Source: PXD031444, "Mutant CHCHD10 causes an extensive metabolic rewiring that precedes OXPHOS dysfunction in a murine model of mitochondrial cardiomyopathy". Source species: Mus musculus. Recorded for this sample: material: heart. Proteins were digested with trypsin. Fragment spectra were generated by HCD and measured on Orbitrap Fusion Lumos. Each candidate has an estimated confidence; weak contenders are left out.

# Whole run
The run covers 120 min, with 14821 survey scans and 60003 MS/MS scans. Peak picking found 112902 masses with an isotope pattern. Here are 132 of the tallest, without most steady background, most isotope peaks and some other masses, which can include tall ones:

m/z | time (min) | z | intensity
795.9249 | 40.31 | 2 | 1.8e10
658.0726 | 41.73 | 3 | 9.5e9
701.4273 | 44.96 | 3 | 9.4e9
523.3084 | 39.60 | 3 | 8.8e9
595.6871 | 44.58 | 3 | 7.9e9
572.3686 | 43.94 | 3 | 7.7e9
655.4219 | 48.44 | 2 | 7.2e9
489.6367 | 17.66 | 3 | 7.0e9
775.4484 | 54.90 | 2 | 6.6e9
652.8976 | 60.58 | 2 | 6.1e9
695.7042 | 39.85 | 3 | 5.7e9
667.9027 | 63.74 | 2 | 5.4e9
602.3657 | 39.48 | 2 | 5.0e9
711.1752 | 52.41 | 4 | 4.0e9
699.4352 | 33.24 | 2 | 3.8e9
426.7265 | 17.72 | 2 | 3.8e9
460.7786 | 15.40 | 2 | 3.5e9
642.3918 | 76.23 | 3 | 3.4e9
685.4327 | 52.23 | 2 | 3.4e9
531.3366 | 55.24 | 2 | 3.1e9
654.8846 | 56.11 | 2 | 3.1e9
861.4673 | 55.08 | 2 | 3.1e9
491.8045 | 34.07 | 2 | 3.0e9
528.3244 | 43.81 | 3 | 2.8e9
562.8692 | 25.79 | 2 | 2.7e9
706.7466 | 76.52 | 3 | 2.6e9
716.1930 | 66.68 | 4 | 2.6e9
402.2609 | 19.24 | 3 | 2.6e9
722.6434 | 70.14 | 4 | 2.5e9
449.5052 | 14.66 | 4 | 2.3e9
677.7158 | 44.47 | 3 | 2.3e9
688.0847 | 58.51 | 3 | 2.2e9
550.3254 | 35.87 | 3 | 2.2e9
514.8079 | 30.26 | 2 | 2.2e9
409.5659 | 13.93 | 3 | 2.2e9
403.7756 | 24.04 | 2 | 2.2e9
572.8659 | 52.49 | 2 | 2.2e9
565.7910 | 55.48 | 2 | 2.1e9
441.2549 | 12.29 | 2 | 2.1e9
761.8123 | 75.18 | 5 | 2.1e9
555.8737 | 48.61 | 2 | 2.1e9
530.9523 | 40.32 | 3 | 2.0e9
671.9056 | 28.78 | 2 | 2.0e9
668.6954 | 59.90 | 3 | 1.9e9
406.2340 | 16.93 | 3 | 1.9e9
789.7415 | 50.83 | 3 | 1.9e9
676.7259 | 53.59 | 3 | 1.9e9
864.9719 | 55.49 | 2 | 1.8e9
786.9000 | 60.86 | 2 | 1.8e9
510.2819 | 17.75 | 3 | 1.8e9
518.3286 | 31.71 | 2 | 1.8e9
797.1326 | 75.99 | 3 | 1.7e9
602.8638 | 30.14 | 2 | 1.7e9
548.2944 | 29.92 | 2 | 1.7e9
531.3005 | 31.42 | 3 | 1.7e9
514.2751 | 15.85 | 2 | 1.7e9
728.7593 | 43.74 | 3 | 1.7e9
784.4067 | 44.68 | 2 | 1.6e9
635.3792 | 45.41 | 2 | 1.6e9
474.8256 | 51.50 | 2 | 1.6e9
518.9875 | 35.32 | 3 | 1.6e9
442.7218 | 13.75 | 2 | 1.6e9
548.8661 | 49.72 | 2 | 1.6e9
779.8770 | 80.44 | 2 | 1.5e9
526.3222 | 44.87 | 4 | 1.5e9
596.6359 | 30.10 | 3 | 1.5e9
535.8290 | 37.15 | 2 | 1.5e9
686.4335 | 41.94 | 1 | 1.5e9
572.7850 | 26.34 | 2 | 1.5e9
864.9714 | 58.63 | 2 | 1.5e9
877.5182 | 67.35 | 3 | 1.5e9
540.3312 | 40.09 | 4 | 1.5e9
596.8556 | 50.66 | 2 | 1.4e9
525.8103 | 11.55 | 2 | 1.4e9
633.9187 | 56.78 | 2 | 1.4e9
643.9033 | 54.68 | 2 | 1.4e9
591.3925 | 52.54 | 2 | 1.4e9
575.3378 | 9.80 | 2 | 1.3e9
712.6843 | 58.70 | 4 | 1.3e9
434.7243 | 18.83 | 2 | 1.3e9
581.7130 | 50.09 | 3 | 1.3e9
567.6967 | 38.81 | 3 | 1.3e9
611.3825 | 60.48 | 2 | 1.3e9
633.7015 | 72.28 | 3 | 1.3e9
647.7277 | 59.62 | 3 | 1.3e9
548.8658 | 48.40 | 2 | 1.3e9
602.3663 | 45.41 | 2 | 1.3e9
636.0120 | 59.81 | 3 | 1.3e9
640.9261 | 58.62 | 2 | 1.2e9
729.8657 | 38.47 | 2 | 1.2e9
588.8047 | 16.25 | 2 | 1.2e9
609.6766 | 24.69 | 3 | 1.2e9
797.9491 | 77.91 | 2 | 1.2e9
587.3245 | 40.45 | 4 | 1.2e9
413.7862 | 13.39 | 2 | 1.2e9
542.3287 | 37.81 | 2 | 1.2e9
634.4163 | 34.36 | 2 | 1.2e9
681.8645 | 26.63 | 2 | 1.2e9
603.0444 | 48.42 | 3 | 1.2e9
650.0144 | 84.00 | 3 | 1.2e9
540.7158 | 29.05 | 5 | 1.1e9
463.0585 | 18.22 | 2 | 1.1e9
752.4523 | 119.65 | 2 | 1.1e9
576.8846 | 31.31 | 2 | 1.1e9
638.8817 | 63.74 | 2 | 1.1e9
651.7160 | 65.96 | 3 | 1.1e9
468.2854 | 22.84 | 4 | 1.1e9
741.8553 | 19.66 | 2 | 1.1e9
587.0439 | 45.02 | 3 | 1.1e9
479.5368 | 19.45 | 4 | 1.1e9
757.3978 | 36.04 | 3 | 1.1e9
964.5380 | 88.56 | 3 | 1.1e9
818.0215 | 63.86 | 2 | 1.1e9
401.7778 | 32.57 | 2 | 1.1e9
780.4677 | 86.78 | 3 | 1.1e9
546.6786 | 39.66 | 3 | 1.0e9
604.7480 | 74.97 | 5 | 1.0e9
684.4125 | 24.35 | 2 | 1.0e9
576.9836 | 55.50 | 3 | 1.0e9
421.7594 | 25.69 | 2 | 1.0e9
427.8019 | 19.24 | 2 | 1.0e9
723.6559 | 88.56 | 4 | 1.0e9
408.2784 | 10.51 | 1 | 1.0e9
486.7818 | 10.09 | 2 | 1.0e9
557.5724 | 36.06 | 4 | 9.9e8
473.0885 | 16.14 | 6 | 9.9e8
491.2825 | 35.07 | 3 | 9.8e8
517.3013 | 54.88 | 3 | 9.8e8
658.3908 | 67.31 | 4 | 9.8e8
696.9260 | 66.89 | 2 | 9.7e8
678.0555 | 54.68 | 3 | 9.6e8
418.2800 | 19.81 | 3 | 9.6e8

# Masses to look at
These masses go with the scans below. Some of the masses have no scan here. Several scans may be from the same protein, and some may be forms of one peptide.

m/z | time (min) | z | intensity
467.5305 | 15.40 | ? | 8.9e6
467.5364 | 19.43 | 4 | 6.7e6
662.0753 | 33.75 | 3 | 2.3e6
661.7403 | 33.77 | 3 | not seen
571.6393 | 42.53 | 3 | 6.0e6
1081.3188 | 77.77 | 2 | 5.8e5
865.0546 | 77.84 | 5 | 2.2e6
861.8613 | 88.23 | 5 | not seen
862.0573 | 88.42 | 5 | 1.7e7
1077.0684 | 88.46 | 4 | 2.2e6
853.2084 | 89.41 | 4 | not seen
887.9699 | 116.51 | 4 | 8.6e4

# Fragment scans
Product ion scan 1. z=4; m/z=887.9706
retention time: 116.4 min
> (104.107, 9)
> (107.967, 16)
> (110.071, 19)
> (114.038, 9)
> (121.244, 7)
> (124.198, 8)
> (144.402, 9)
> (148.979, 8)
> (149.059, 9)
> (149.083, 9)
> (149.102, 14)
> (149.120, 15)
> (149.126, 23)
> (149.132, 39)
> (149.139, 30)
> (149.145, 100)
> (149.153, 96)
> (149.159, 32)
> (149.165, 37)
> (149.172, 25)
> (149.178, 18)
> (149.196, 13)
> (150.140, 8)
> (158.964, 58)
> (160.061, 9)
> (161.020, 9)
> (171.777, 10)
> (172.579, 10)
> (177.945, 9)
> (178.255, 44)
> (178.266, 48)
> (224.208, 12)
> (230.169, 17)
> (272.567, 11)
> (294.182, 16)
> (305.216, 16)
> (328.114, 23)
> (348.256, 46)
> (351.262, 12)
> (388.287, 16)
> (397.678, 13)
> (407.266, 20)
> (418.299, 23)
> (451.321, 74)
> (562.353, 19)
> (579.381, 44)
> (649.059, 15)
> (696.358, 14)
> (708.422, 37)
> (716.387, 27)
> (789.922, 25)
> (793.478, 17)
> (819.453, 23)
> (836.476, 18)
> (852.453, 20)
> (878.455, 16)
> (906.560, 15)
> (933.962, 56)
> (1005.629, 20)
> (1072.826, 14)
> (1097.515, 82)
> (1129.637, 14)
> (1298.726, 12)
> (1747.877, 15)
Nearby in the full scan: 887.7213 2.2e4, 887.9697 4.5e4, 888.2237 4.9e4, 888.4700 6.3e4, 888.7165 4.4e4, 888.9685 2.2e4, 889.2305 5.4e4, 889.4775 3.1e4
Fragment assignments:
- y1 +K[+304.2071], 451.321
- y2 +Q, 579.381
- y3 +E, 708.422
- y4 +Q, 836.476
- b1 +[+304.2071]-L, 418.299
- b4 +LFD, 793.478
- b5 +L, 906.560
- b6 +V, 1005.629
- b9++ +C[+57.0215]HE, 716.387
- b10++ +F, 789.922
- b12++ +C[+57.0215]Q, 933.962
- b15++ +PDD, 1097.515
- y2-NH3, 562.353
- y4-NH3, 819.453
- PPV internal, 294.182
- PDD internal, 328.114
- PPVI internal, 407.266
- imm H, 110.071
- cleaved tag, 305.216
Peptide: [+304.2071]-LLFDLVC[+57.0215]HEFC[+57.0215]QPDDPPVILQEQK[+304.2071]
Reliability: high
Protein: Protein SAAL1 (Saal1, Q9D2C2)

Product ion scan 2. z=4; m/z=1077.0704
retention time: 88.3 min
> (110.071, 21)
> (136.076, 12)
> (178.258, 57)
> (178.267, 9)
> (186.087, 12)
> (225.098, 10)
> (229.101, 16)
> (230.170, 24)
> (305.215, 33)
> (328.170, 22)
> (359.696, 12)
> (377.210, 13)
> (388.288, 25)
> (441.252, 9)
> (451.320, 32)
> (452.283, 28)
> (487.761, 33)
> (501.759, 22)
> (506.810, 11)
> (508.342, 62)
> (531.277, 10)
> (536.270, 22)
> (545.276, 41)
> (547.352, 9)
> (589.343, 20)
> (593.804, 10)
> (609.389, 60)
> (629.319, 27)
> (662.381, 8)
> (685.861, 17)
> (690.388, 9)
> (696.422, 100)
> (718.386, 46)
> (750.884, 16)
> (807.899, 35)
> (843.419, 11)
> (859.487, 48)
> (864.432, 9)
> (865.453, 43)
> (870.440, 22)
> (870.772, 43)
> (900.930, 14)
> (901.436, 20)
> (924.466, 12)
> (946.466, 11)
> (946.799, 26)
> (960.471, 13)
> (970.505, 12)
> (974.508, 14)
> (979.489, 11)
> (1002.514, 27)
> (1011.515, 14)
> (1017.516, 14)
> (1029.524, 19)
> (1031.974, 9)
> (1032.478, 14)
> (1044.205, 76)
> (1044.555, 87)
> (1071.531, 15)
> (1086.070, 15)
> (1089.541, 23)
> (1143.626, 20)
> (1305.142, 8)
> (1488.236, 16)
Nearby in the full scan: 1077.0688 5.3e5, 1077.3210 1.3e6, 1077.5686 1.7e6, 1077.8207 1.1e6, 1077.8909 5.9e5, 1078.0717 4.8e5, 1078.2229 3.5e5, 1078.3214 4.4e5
Fragment assignments:
- y1 +K[+304.2071], 451.320
- y2 +G, 508.342
- y3 +T, 609.389
- y4 +S, 696.422
- y5 +Y, 859.487
- y8 +VGQ, 1143.626
- b1 +[+304.2071]-F, 452.283
- b2 +H, 589.343
- b3 +E, 718.386
- b3++, 359.696
- b4 +F, 865.453
- b5 +H, 1002.514
- b5++, 501.759
- b6 +S, 1089.541
- b6++, 545.276
- b7++ +P, 593.804
- b8++ +A, 629.319
- b9++ +L, 685.861
- b11++ +ED, 807.899
- b12++ +A, 843.419
- b13++ +D, 900.930
- b15++ +FD, 1031.974
- b17++ +NK[+304.2071], 1305.142
- b17+++, 870.440
- b19+++ +PM, 946.466
- b20+++ +V, 979.489
- b6-H2O, 1071.531
- b6-H2O++, 536.270
- a3, 690.388
- GQ internal, 186.087
- HS internal, 225.098
- PM internal, 229.101
- PMV internal, 328.170
- PMVL internal, 441.252
- NK[+304.2071] internal, 547.352
- DNK[+304.2071] internal, 662.381
- imm H, 110.071
- imm Y, 136.076
- cleaved tag, 305.215
- b17+++ 13C, 870.772
- b13++ 13C, 901.436
- b19+++ 13C, 946.799
- b15++ 13C, 1032.478
Peptide: [+304.2071]-FHEFHSPALEDADFDNK[+304.2071]PMVLLVGQYSTGK[+304.2071]
Reliability: high
Protein: EH domain-containing protein 1 (Ehd1, Q9WVK4) (or a close relative)

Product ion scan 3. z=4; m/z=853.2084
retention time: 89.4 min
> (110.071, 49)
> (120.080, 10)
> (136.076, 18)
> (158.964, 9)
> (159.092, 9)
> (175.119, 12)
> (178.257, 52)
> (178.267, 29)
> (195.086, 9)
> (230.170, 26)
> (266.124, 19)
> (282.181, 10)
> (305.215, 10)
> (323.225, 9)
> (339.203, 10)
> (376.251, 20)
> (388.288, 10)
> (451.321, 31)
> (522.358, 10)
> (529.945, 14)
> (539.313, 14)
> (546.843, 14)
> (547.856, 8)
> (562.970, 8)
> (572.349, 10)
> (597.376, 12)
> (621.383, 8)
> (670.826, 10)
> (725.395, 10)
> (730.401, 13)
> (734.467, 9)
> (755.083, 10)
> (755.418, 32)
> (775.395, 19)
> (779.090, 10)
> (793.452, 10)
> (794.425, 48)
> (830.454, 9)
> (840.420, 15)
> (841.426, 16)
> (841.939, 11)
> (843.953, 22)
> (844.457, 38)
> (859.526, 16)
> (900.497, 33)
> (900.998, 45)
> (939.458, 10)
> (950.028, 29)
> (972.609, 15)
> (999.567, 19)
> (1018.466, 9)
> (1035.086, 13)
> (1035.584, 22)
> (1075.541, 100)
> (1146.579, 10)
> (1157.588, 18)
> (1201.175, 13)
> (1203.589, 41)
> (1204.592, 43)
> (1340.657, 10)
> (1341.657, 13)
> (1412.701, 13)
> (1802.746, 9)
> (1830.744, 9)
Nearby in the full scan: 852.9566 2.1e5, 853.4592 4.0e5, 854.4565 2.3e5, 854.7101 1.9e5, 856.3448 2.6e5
Fragment assignments:
- y1 +R, 175.119
- y9, 1075.541
- y10 +A, 1146.579
- y11 +G, 1203.589
- y12 +H, 1340.657
- y12++, 670.826
- b1 +[+304.2071]-A, 376.251
- b2 +Y, 539.313
- b3 +W, 725.395
- b4 +D, 840.420
- b8++, 794.425
- b9++ +V, 843.953
- b10++ +L, 900.497
- b11++ +V, 950.028
- b12++ +V, 999.567
- b13++ +A, 1035.086
- b15+++ +HG, 755.083
- HG internal, 195.086
- AHG internal, 266.124
- PAL internal, 282.181
- imm H, 110.071
- imm Y, 136.076
- imm W, 159.092
- cleaved tag, 305.215
- b15+++ 13C, 755.418
- b4 13C, 841.426
- b9++ 13C, 844.457
- b10++ 13C, 900.998
- b13++ 13C, 1035.584
- y11 13C, 1204.592
- y12 13C, 1341.657
Peptide: [+304.2071]-AYWDGEK[+304.2071]EVLVVAHGAPALMTC[+57.0215]INR picked at isotope +1
Reliability: high
Protein: Matrix remodeling-associated protein 8 (Mxra8, Q9DBV4)

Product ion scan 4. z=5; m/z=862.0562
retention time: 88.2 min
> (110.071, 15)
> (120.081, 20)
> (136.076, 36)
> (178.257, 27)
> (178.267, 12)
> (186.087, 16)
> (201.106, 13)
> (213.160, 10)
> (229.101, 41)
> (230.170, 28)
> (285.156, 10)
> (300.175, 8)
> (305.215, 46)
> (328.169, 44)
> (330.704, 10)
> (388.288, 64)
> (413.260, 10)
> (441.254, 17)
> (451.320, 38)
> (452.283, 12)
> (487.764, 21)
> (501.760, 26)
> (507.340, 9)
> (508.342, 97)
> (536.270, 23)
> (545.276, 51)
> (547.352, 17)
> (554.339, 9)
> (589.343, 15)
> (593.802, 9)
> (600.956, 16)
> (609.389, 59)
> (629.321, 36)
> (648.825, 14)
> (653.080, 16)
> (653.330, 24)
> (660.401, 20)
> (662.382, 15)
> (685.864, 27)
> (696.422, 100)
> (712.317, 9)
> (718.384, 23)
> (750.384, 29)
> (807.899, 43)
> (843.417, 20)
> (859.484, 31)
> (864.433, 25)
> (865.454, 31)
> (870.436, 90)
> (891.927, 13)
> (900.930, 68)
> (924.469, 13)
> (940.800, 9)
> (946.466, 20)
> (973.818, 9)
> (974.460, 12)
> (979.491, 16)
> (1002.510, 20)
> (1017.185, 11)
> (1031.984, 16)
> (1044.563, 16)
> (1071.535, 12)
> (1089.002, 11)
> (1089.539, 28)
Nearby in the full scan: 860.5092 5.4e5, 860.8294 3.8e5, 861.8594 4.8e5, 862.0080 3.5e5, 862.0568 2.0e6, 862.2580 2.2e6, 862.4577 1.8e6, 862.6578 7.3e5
Fragment assignments:
- y1 +K[+304.2071], 451.320
- y2 +G, 508.342
- y3 +T, 609.389
- y4 +S, 696.422
- y5 +Y, 859.484
- y7 +GQ, 1044.563
- b1 +[+304.2071]-F, 452.283
- b2 +H, 589.343
- b3 +E, 718.384
- b4 +F, 865.454
- b5 +H, 1002.510
- b5++, 501.760
- b6 +S, 1089.539
- b6++, 545.276
- b7++ +P, 593.802
- b8++ +A, 629.321
- b9++ +L, 685.864
- b10++ +E, 750.384
- b11++ +D, 807.899
- b12++ +A, 843.417
- b13++ +D, 900.930
- b13+++, 600.956
- b14++ +F, 974.460
- b15++ +D, 1031.984
- b16++ +N, 1089.002
- b17+++ +K[+304.2071], 870.436
- b19+++ +PM, 946.466
- b20+++ +V, 979.491
- b21+++ +L, 1017.185
- b6-H2O, 1071.535
- b6-H2O++, 536.270
- b13-H2O++, 891.927
- GQ internal, 186.087
- PM-CO internal, 201.106
- VL internal, 213.160
- PM internal, 229.101
- VGQ internal, 285.156
- PMV internal, 328.169
- PMVL internal, 441.254
- NK[+304.2071] internal, 547.352
- PMVLL internal, 554.339
- DNK[+304.2071] internal, 662.382
- imm H, 110.071
- imm F, 120.081
- imm Y, 136.076
- cleaved tag, 305.215
Peptide: [+304.2071]-FHEFHSPALEDADFDNK[+304.2071]PMVLLVGQYSTGK[+304.2071] picked at isotope +1
Reliability: fairly high
Protein: EH domain-containing protein 1 (Ehd1, Q9WVK4) (or a close relative)

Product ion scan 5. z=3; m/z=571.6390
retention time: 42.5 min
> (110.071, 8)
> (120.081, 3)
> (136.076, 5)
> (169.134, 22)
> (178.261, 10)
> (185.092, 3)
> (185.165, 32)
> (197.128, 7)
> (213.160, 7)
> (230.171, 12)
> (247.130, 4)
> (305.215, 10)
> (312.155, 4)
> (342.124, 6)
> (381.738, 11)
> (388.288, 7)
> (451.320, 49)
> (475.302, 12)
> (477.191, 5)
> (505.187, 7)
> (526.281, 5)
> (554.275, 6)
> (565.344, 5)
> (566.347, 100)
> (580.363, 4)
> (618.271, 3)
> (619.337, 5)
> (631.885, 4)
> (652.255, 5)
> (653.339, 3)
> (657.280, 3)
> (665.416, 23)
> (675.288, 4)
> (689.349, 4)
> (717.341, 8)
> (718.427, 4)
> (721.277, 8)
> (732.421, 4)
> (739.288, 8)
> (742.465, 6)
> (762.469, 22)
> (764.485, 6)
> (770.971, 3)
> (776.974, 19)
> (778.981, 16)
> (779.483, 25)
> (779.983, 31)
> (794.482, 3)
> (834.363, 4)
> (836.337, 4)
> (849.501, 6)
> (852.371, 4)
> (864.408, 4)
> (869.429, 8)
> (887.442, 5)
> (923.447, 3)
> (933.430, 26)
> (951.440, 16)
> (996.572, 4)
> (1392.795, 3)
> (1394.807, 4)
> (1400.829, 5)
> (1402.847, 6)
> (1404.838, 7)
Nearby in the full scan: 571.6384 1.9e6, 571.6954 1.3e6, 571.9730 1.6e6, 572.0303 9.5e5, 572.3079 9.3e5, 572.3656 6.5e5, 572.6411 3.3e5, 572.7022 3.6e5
Fragment assignments:
- y8, 864.408
- y9 +S, 951.440
- y11++ +GV, 554.275
- b5, 762.469
- b6 +S, 849.501
- y9-H2O, 933.430
- cleaved tag, 305.215
Peptide: [+304.2071]-VTTGVSSIASEDSR
Reliability: low
Protein: Teneurin-2 (Tenm2, Q9WTS5), if the peptide is right

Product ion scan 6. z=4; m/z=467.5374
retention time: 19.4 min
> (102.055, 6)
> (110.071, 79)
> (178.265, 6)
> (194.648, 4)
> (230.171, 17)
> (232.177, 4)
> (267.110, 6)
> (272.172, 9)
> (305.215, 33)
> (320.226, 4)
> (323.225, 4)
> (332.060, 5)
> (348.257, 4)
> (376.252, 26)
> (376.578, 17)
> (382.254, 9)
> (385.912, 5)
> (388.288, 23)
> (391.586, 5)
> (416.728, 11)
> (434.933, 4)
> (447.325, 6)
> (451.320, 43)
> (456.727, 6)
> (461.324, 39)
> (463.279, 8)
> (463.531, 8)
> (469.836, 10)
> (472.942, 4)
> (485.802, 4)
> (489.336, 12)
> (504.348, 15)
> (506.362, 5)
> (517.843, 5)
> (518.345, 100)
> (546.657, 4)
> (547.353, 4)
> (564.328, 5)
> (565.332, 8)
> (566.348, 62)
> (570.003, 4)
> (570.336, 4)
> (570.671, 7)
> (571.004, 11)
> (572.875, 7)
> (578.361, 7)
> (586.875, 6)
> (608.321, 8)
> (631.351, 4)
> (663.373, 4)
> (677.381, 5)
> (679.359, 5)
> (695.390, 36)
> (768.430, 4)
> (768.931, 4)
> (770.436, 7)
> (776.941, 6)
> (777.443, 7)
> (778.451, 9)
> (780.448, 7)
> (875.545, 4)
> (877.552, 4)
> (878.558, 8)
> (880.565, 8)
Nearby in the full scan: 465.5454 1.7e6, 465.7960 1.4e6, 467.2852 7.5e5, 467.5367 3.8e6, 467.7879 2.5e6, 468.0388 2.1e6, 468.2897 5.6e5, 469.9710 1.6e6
Fragment assignments:
- y1 +K[+304.2071], 451.320
- y2 +D, 566.348
- y3 +E, 695.390
- y4++ +H, 416.728
- b1 +[+304.2071]-A, 376.252
- b2 +L, 489.336
- b3++ +K[+304.2071], 461.324
- b4++ +N, 518.345
- b5++ +H, 586.875
- b5+++, 391.586
- b7+++ +ED, 472.942
- y3-H2O, 677.381
- b5-NH3++, 578.361
- a1, 348.257
- precursor-NH3++++, 463.279
- HE internal, 267.110
- K[+304.2071]N internal, 547.353
- imm E, 102.055
- imm H, 110.071
- cleaved tag, 305.215
- precursor-NH3++++ 13C, 463.531
Peptide: [+304.2071]-ALK[+304.2071]NHEDK[+304.2071]
Reliability: high
Protein: EH domain-containing protein 1 (Ehd1, Q9WVK4) (or a close relative)

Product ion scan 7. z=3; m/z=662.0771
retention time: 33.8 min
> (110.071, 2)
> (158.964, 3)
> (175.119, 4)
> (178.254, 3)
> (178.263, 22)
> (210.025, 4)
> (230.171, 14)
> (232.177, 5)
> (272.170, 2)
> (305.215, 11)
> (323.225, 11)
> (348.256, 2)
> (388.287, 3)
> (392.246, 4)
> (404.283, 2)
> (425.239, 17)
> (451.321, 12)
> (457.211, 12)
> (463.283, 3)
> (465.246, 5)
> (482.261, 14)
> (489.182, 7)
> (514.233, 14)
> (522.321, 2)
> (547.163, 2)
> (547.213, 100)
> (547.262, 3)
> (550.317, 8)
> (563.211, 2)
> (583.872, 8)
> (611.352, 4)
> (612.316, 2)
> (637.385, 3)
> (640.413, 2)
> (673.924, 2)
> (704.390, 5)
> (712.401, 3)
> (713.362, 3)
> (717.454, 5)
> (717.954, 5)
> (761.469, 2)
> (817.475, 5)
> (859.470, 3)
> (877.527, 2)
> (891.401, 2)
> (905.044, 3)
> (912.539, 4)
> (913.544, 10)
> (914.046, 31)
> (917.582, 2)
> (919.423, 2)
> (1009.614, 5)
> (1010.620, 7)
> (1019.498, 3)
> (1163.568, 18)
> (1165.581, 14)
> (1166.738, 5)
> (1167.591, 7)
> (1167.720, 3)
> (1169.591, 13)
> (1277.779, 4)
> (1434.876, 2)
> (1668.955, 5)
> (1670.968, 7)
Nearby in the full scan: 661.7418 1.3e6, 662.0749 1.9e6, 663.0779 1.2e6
Fragment assignments:
- y1 +K[+304.2071], 451.321
- y3 +GE, 637.385
- y5 +PK[+304.2071], 1166.738
- y5++, 583.872
- y6++ +L, 640.413
- y8++ +PG, 717.454
- b1 +[+304.2071]-S, 392.246
- b2 +A, 463.283
- b3 +S, 550.317
- b5 +PG, 704.390
- b6 +L, 817.475
- b8++ +PK[+304.2071], 673.924
- a3, 522.321
- cleaved tag, 305.215
- y8++ 13C, 717.954
Peptide: [+304.2071]-SASPGLPK[+304.2071]GEK[+304.2071] picked at isotope +1
Reliability: fairly high
Protein: Protein SET (Set, Q9EQU5)

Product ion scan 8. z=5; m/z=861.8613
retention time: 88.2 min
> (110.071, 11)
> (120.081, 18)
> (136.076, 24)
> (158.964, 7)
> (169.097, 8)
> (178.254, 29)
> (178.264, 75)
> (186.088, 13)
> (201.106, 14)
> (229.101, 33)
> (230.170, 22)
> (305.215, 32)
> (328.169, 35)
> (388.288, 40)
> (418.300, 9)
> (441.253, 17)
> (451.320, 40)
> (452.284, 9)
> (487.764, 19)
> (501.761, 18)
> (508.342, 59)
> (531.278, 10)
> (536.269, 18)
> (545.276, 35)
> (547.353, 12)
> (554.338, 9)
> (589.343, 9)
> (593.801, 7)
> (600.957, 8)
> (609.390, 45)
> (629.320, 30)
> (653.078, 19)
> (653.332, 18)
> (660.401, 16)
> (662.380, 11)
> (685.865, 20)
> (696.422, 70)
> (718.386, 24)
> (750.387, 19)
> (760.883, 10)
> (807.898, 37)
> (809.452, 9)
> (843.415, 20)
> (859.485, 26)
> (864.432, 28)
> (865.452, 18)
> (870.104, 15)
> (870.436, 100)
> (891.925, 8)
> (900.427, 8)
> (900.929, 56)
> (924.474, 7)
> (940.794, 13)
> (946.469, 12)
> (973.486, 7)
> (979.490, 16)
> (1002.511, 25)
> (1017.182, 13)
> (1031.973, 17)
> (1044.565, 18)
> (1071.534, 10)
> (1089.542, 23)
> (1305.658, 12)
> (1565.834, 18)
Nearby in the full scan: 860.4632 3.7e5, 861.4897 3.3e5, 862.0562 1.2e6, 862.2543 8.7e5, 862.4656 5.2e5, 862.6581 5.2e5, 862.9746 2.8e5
Same neutral mass as scan 2, in a different charge state and at about the same time. Shared peaks include scan 2's b17+++, b19+++, b20+++, y1, y2, y3, y4 and y5.
Fragment assignments:
- y1 +K[+304.2071], 451.320
- y2 +G, 508.342
- y3 +T, 609.390
- y4 +S, 696.422
- y5 +Y, 859.485
- y7 +GQ, 1044.565
- b1 +[+304.2071]-F, 452.284
- b2 +H, 589.343
- b3 +E, 718.386
- b4 +F, 865.452
- b5 +H, 1002.511
- b5++, 501.761
- b6 +S, 1089.542
- b6++, 545.276
- b7++ +P, 593.801
- b8++ +A, 629.320
- b9++ +L, 685.865
- b10++ +E, 750.387
- b11++ +D, 807.898
- b12++ +A, 843.415
- b13++ +D, 900.929
- b13+++, 600.957
- b15++ +FD, 1031.973
- b17+++ +NK[+304.2071], 870.436
- b19+++ +PM, 946.469
- b20+++ +V, 979.490
- b21+++ +L, 1017.182
- b6-H2O, 1071.534
- b6-H2O++, 536.269
- b13-H2O++, 891.925
- PA internal, 169.097
- GQ internal, 186.088
- PM-CO internal, 201.106
- PM internal, 229.101
- PMV internal, 328.169
- PMVL internal, 441.253
- NK[+304.2071] internal, 547.353
- PMVLL internal, 554.338
- DNK[+304.2071] internal, 662.380
- FDNK[+304.2071] internal, 809.452
- imm H, 110.071
- imm F, 120.081
- imm Y, 136.076
- cleaved tag, 305.215
Peptide: [+304.2071]-FHEFHSPALEDADFDNK[+304.2071]PMVLLVGQYSTGK[+304.2071]
Reliability: high
Protein: EH domain-containing protein 1 (Ehd1, Q9WVK4) (or a close relative)

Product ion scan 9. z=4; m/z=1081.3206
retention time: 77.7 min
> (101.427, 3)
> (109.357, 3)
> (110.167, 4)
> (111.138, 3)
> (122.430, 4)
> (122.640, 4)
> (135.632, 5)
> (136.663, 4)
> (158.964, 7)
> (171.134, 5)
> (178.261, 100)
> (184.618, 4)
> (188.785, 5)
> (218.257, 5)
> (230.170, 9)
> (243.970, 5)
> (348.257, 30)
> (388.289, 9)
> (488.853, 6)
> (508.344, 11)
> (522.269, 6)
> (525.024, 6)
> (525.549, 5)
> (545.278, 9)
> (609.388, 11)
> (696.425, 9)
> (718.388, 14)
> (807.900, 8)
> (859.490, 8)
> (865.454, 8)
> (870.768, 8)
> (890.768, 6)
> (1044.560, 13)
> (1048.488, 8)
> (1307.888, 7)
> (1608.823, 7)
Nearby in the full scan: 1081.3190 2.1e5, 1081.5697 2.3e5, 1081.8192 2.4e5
Fragment assignments:
- y2 +GK[+304.2071], 508.344
- y3 +T, 609.388
- y4 +S, 696.425
- y5 +Y, 859.490
- y7 +GQ, 1044.560
- b3 +[+304.2071]-FHE, 718.388
- b4 +F, 865.454
- b6++ +HS, 545.278
- b11++, 807.900
Peptide: [+304.2071]-FHEFHSPALEDADFDNK[+304.2071]PM[+15.9949]VLLVGQYSTGK[+304.2071] picked at isotope +1
Reliability: medium
Other candidates: [+304.2071]-FHEFHSPALEDADFDNK[+304.2071]P[+15.9949]MVLLVGQYSTGK[+304.2071] picked at isotope +1, very low
The doubt is over which residue is modified.
Protein: EH domain-containing protein 1 (Ehd1, Q9WVK4) (or a close relative)

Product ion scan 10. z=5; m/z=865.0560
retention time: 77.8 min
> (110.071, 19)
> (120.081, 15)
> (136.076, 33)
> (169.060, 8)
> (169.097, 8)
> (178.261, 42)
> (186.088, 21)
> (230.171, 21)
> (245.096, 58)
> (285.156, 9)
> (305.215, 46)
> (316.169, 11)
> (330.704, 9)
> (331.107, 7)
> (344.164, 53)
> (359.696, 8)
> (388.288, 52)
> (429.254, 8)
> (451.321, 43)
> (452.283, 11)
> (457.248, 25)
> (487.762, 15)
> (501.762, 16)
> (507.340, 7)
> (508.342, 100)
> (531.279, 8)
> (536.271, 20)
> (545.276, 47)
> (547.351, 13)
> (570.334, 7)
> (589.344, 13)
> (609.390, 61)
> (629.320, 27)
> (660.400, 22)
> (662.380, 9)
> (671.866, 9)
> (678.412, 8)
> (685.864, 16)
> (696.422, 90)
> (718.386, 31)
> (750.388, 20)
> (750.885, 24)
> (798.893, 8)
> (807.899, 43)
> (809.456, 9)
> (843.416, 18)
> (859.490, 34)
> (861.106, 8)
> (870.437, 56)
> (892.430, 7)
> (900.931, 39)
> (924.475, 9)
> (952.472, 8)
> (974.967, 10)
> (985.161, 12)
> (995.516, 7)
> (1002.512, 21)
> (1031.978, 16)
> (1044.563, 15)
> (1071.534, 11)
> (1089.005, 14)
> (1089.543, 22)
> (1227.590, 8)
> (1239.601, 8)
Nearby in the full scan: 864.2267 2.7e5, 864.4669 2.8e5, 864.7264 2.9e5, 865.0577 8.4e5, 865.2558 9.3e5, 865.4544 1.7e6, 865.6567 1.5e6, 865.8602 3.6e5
Against scan 8, the neutral mass is about 15.97 Da heavier. Shared peaks include scan 8's b15++, b17+++, y1, y2, y3, y4, y5 and y7.
Fragment assignments:
- y1 +K[+304.2071], 451.321
- y2 +G, 508.342
- y3 +T, 609.390
- y4 +S, 696.422
- y5 +Y, 859.490
- y7 +GQ, 1044.563
- b1 +[+304.2071]-F, 452.283
- b2 +H, 589.344
- b3 +E, 718.386
- b3++, 359.696
- b5 +FH, 1002.512
- b5++, 501.762
- b6 +S, 1089.543
- b6++, 545.276
- b8++ +PA, 629.320
- b9++ +L, 685.864
- b10++ +E, 750.388
- b11++ +D, 807.899
- b12++ +A, 843.416
- b13++ +D, 900.931
- b15++ +FD, 1031.978
- b16++ +N, 1089.005
- b17+++ +K[+304.2071], 870.437
- y4-H2O, 678.412
- b6-H2O, 1071.534
- b6-H2O++, 536.271
- b11-H2O++, 798.893
- PA internal, 169.097
- GQ internal, 186.088
- PM[+15.9949] internal, 245.096
- VGQ internal, 285.156
- PM[+15.9949]V internal, 344.164
- PM[+15.9949]VL internal, 457.248
- NK[+304.2071] internal, 547.351
- PM[+15.9949]VLL internal, 570.334
- DNK[+304.2071] internal, 662.380
- imm H, 110.071
- imm F, 120.081
- imm Y, 136.076
- cleaved tag, 305.215
- b10++ 13C, 750.885
Peptide: [+304.2071]-FHEFHSPALEDADFDNK[+304.2071]PM[+15.9949]VLLVGQYSTGK[+304.2071]
Reliability: high
Protein: EH domain-containing protein 1 (Ehd1, Q9WVK4) (or a close relative)

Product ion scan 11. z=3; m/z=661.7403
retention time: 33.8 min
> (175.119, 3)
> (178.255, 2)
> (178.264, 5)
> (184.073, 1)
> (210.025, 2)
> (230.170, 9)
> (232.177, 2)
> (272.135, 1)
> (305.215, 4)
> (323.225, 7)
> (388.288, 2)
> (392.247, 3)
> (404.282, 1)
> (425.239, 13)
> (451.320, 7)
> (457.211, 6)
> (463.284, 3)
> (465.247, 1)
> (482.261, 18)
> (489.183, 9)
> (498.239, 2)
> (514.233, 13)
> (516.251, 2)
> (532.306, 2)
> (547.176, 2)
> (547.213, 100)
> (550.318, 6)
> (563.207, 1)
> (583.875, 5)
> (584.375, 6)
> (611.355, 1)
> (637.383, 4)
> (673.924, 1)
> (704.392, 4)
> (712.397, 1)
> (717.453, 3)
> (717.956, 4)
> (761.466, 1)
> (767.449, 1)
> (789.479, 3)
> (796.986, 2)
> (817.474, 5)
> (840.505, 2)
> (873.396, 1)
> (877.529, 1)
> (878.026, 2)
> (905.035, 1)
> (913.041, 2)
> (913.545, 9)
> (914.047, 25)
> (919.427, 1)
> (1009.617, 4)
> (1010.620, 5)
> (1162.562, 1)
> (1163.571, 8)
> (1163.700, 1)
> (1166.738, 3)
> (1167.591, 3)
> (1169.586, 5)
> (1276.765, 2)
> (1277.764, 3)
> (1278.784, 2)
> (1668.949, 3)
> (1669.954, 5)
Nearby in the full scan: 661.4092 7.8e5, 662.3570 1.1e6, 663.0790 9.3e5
Fragment assignments:
- y1 +K[+304.2071], 451.320
- y3 +GE, 637.383
- y5 +PK[+304.2071], 1166.738
- y5++, 583.875
- y8++ +PGL, 717.453
- b1 +[+304.2071]-S, 392.247
- b2 +A, 463.284
- b3 +S, 550.318
- b5 +PG, 704.392
- b6 +L, 817.474
- b8++ +PK[+304.2071], 673.924
- b3-H2O, 532.306
- a6, 789.479
- cleaved tag, 305.215
- y5++ 13C, 584.375
- y8++ 13C, 717.956
Peptide: [+304.2071]-SASPGLPK[+304.2071]GEK[+304.2071]
Reliability: fairly high
Protein: Protein SET (Set, Q9EQU5)

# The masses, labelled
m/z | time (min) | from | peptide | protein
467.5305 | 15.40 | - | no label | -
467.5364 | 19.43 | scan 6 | [+304.2071]-ALK[+304.2071]NHEDK[+304.2071] | Ehd1 (or a close relative)
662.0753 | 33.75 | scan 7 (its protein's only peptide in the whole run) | [+304.2071]-SASPGLPK[+304.2071]GEK[+304.2071] picked at isotope +1 | Set (rests on one peptide)
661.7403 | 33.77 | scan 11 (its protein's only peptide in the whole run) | [+304.2071]-SASPGLPK[+304.2071]GEK[+304.2071] | Set (rests on one peptide)
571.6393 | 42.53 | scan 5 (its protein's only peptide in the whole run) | [+304.2071]-VTTGVSSIASEDSR (uncertain) | Tenm2, if the peptide is right (rests on one peptide)
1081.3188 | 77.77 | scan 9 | [+304.2071]-FHEFHSPALEDADFDNK[+304.2071]PM[+15.9949]VLLVGQYSTGK[+304.2071] picked at isotope +1 (site uncertain) | Ehd1 (or a close relative)
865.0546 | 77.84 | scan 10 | [+304.2071]-FHEFHSPALEDADFDNK[+304.2071]PM[+15.9949]VLLVGQYSTGK[+304.2071] | Ehd1 (or a close relative)
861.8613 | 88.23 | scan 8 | [+304.2071]-FHEFHSPALEDADFDNK[+304.2071]PMVLLVGQYSTGK[+304.2071] | Ehd1 (or a close relative)
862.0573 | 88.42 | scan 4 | [+304.2071]-FHEFHSPALEDADFDNK[+304.2071]PMVLLVGQYSTGK[+304.2071] picked at isotope +1 | Ehd1 (or a close relative)
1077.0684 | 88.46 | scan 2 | [+304.2071]-FHEFHSPALEDADFDNK[+304.2071]PMVLLVGQYSTGK[+304.2071] | Ehd1 (or a close relative)
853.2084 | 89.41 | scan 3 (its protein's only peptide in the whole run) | [+304.2071]-AYWDGEK[+304.2071]EVLVVAHGAPALMTC[+57.0215]INR picked at isotope +1 | Mxra8 (rests on one peptide)
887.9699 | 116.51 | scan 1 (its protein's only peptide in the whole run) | [+304.2071]-LLFDLVC[+57.0215]HEFC[+57.0215]QPDDPPVILQEQK[+304.2071] | Saal1 (rests on one peptide)

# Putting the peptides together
- Scans 2, 4, 6, 8, 9 and 10: 2 peptides of EH domain-containing protein 1 (Ehd1, Q9WVK4). These scans cover residues 42-71 and 206-213 of its 534 residues. Each could also come from a close relative.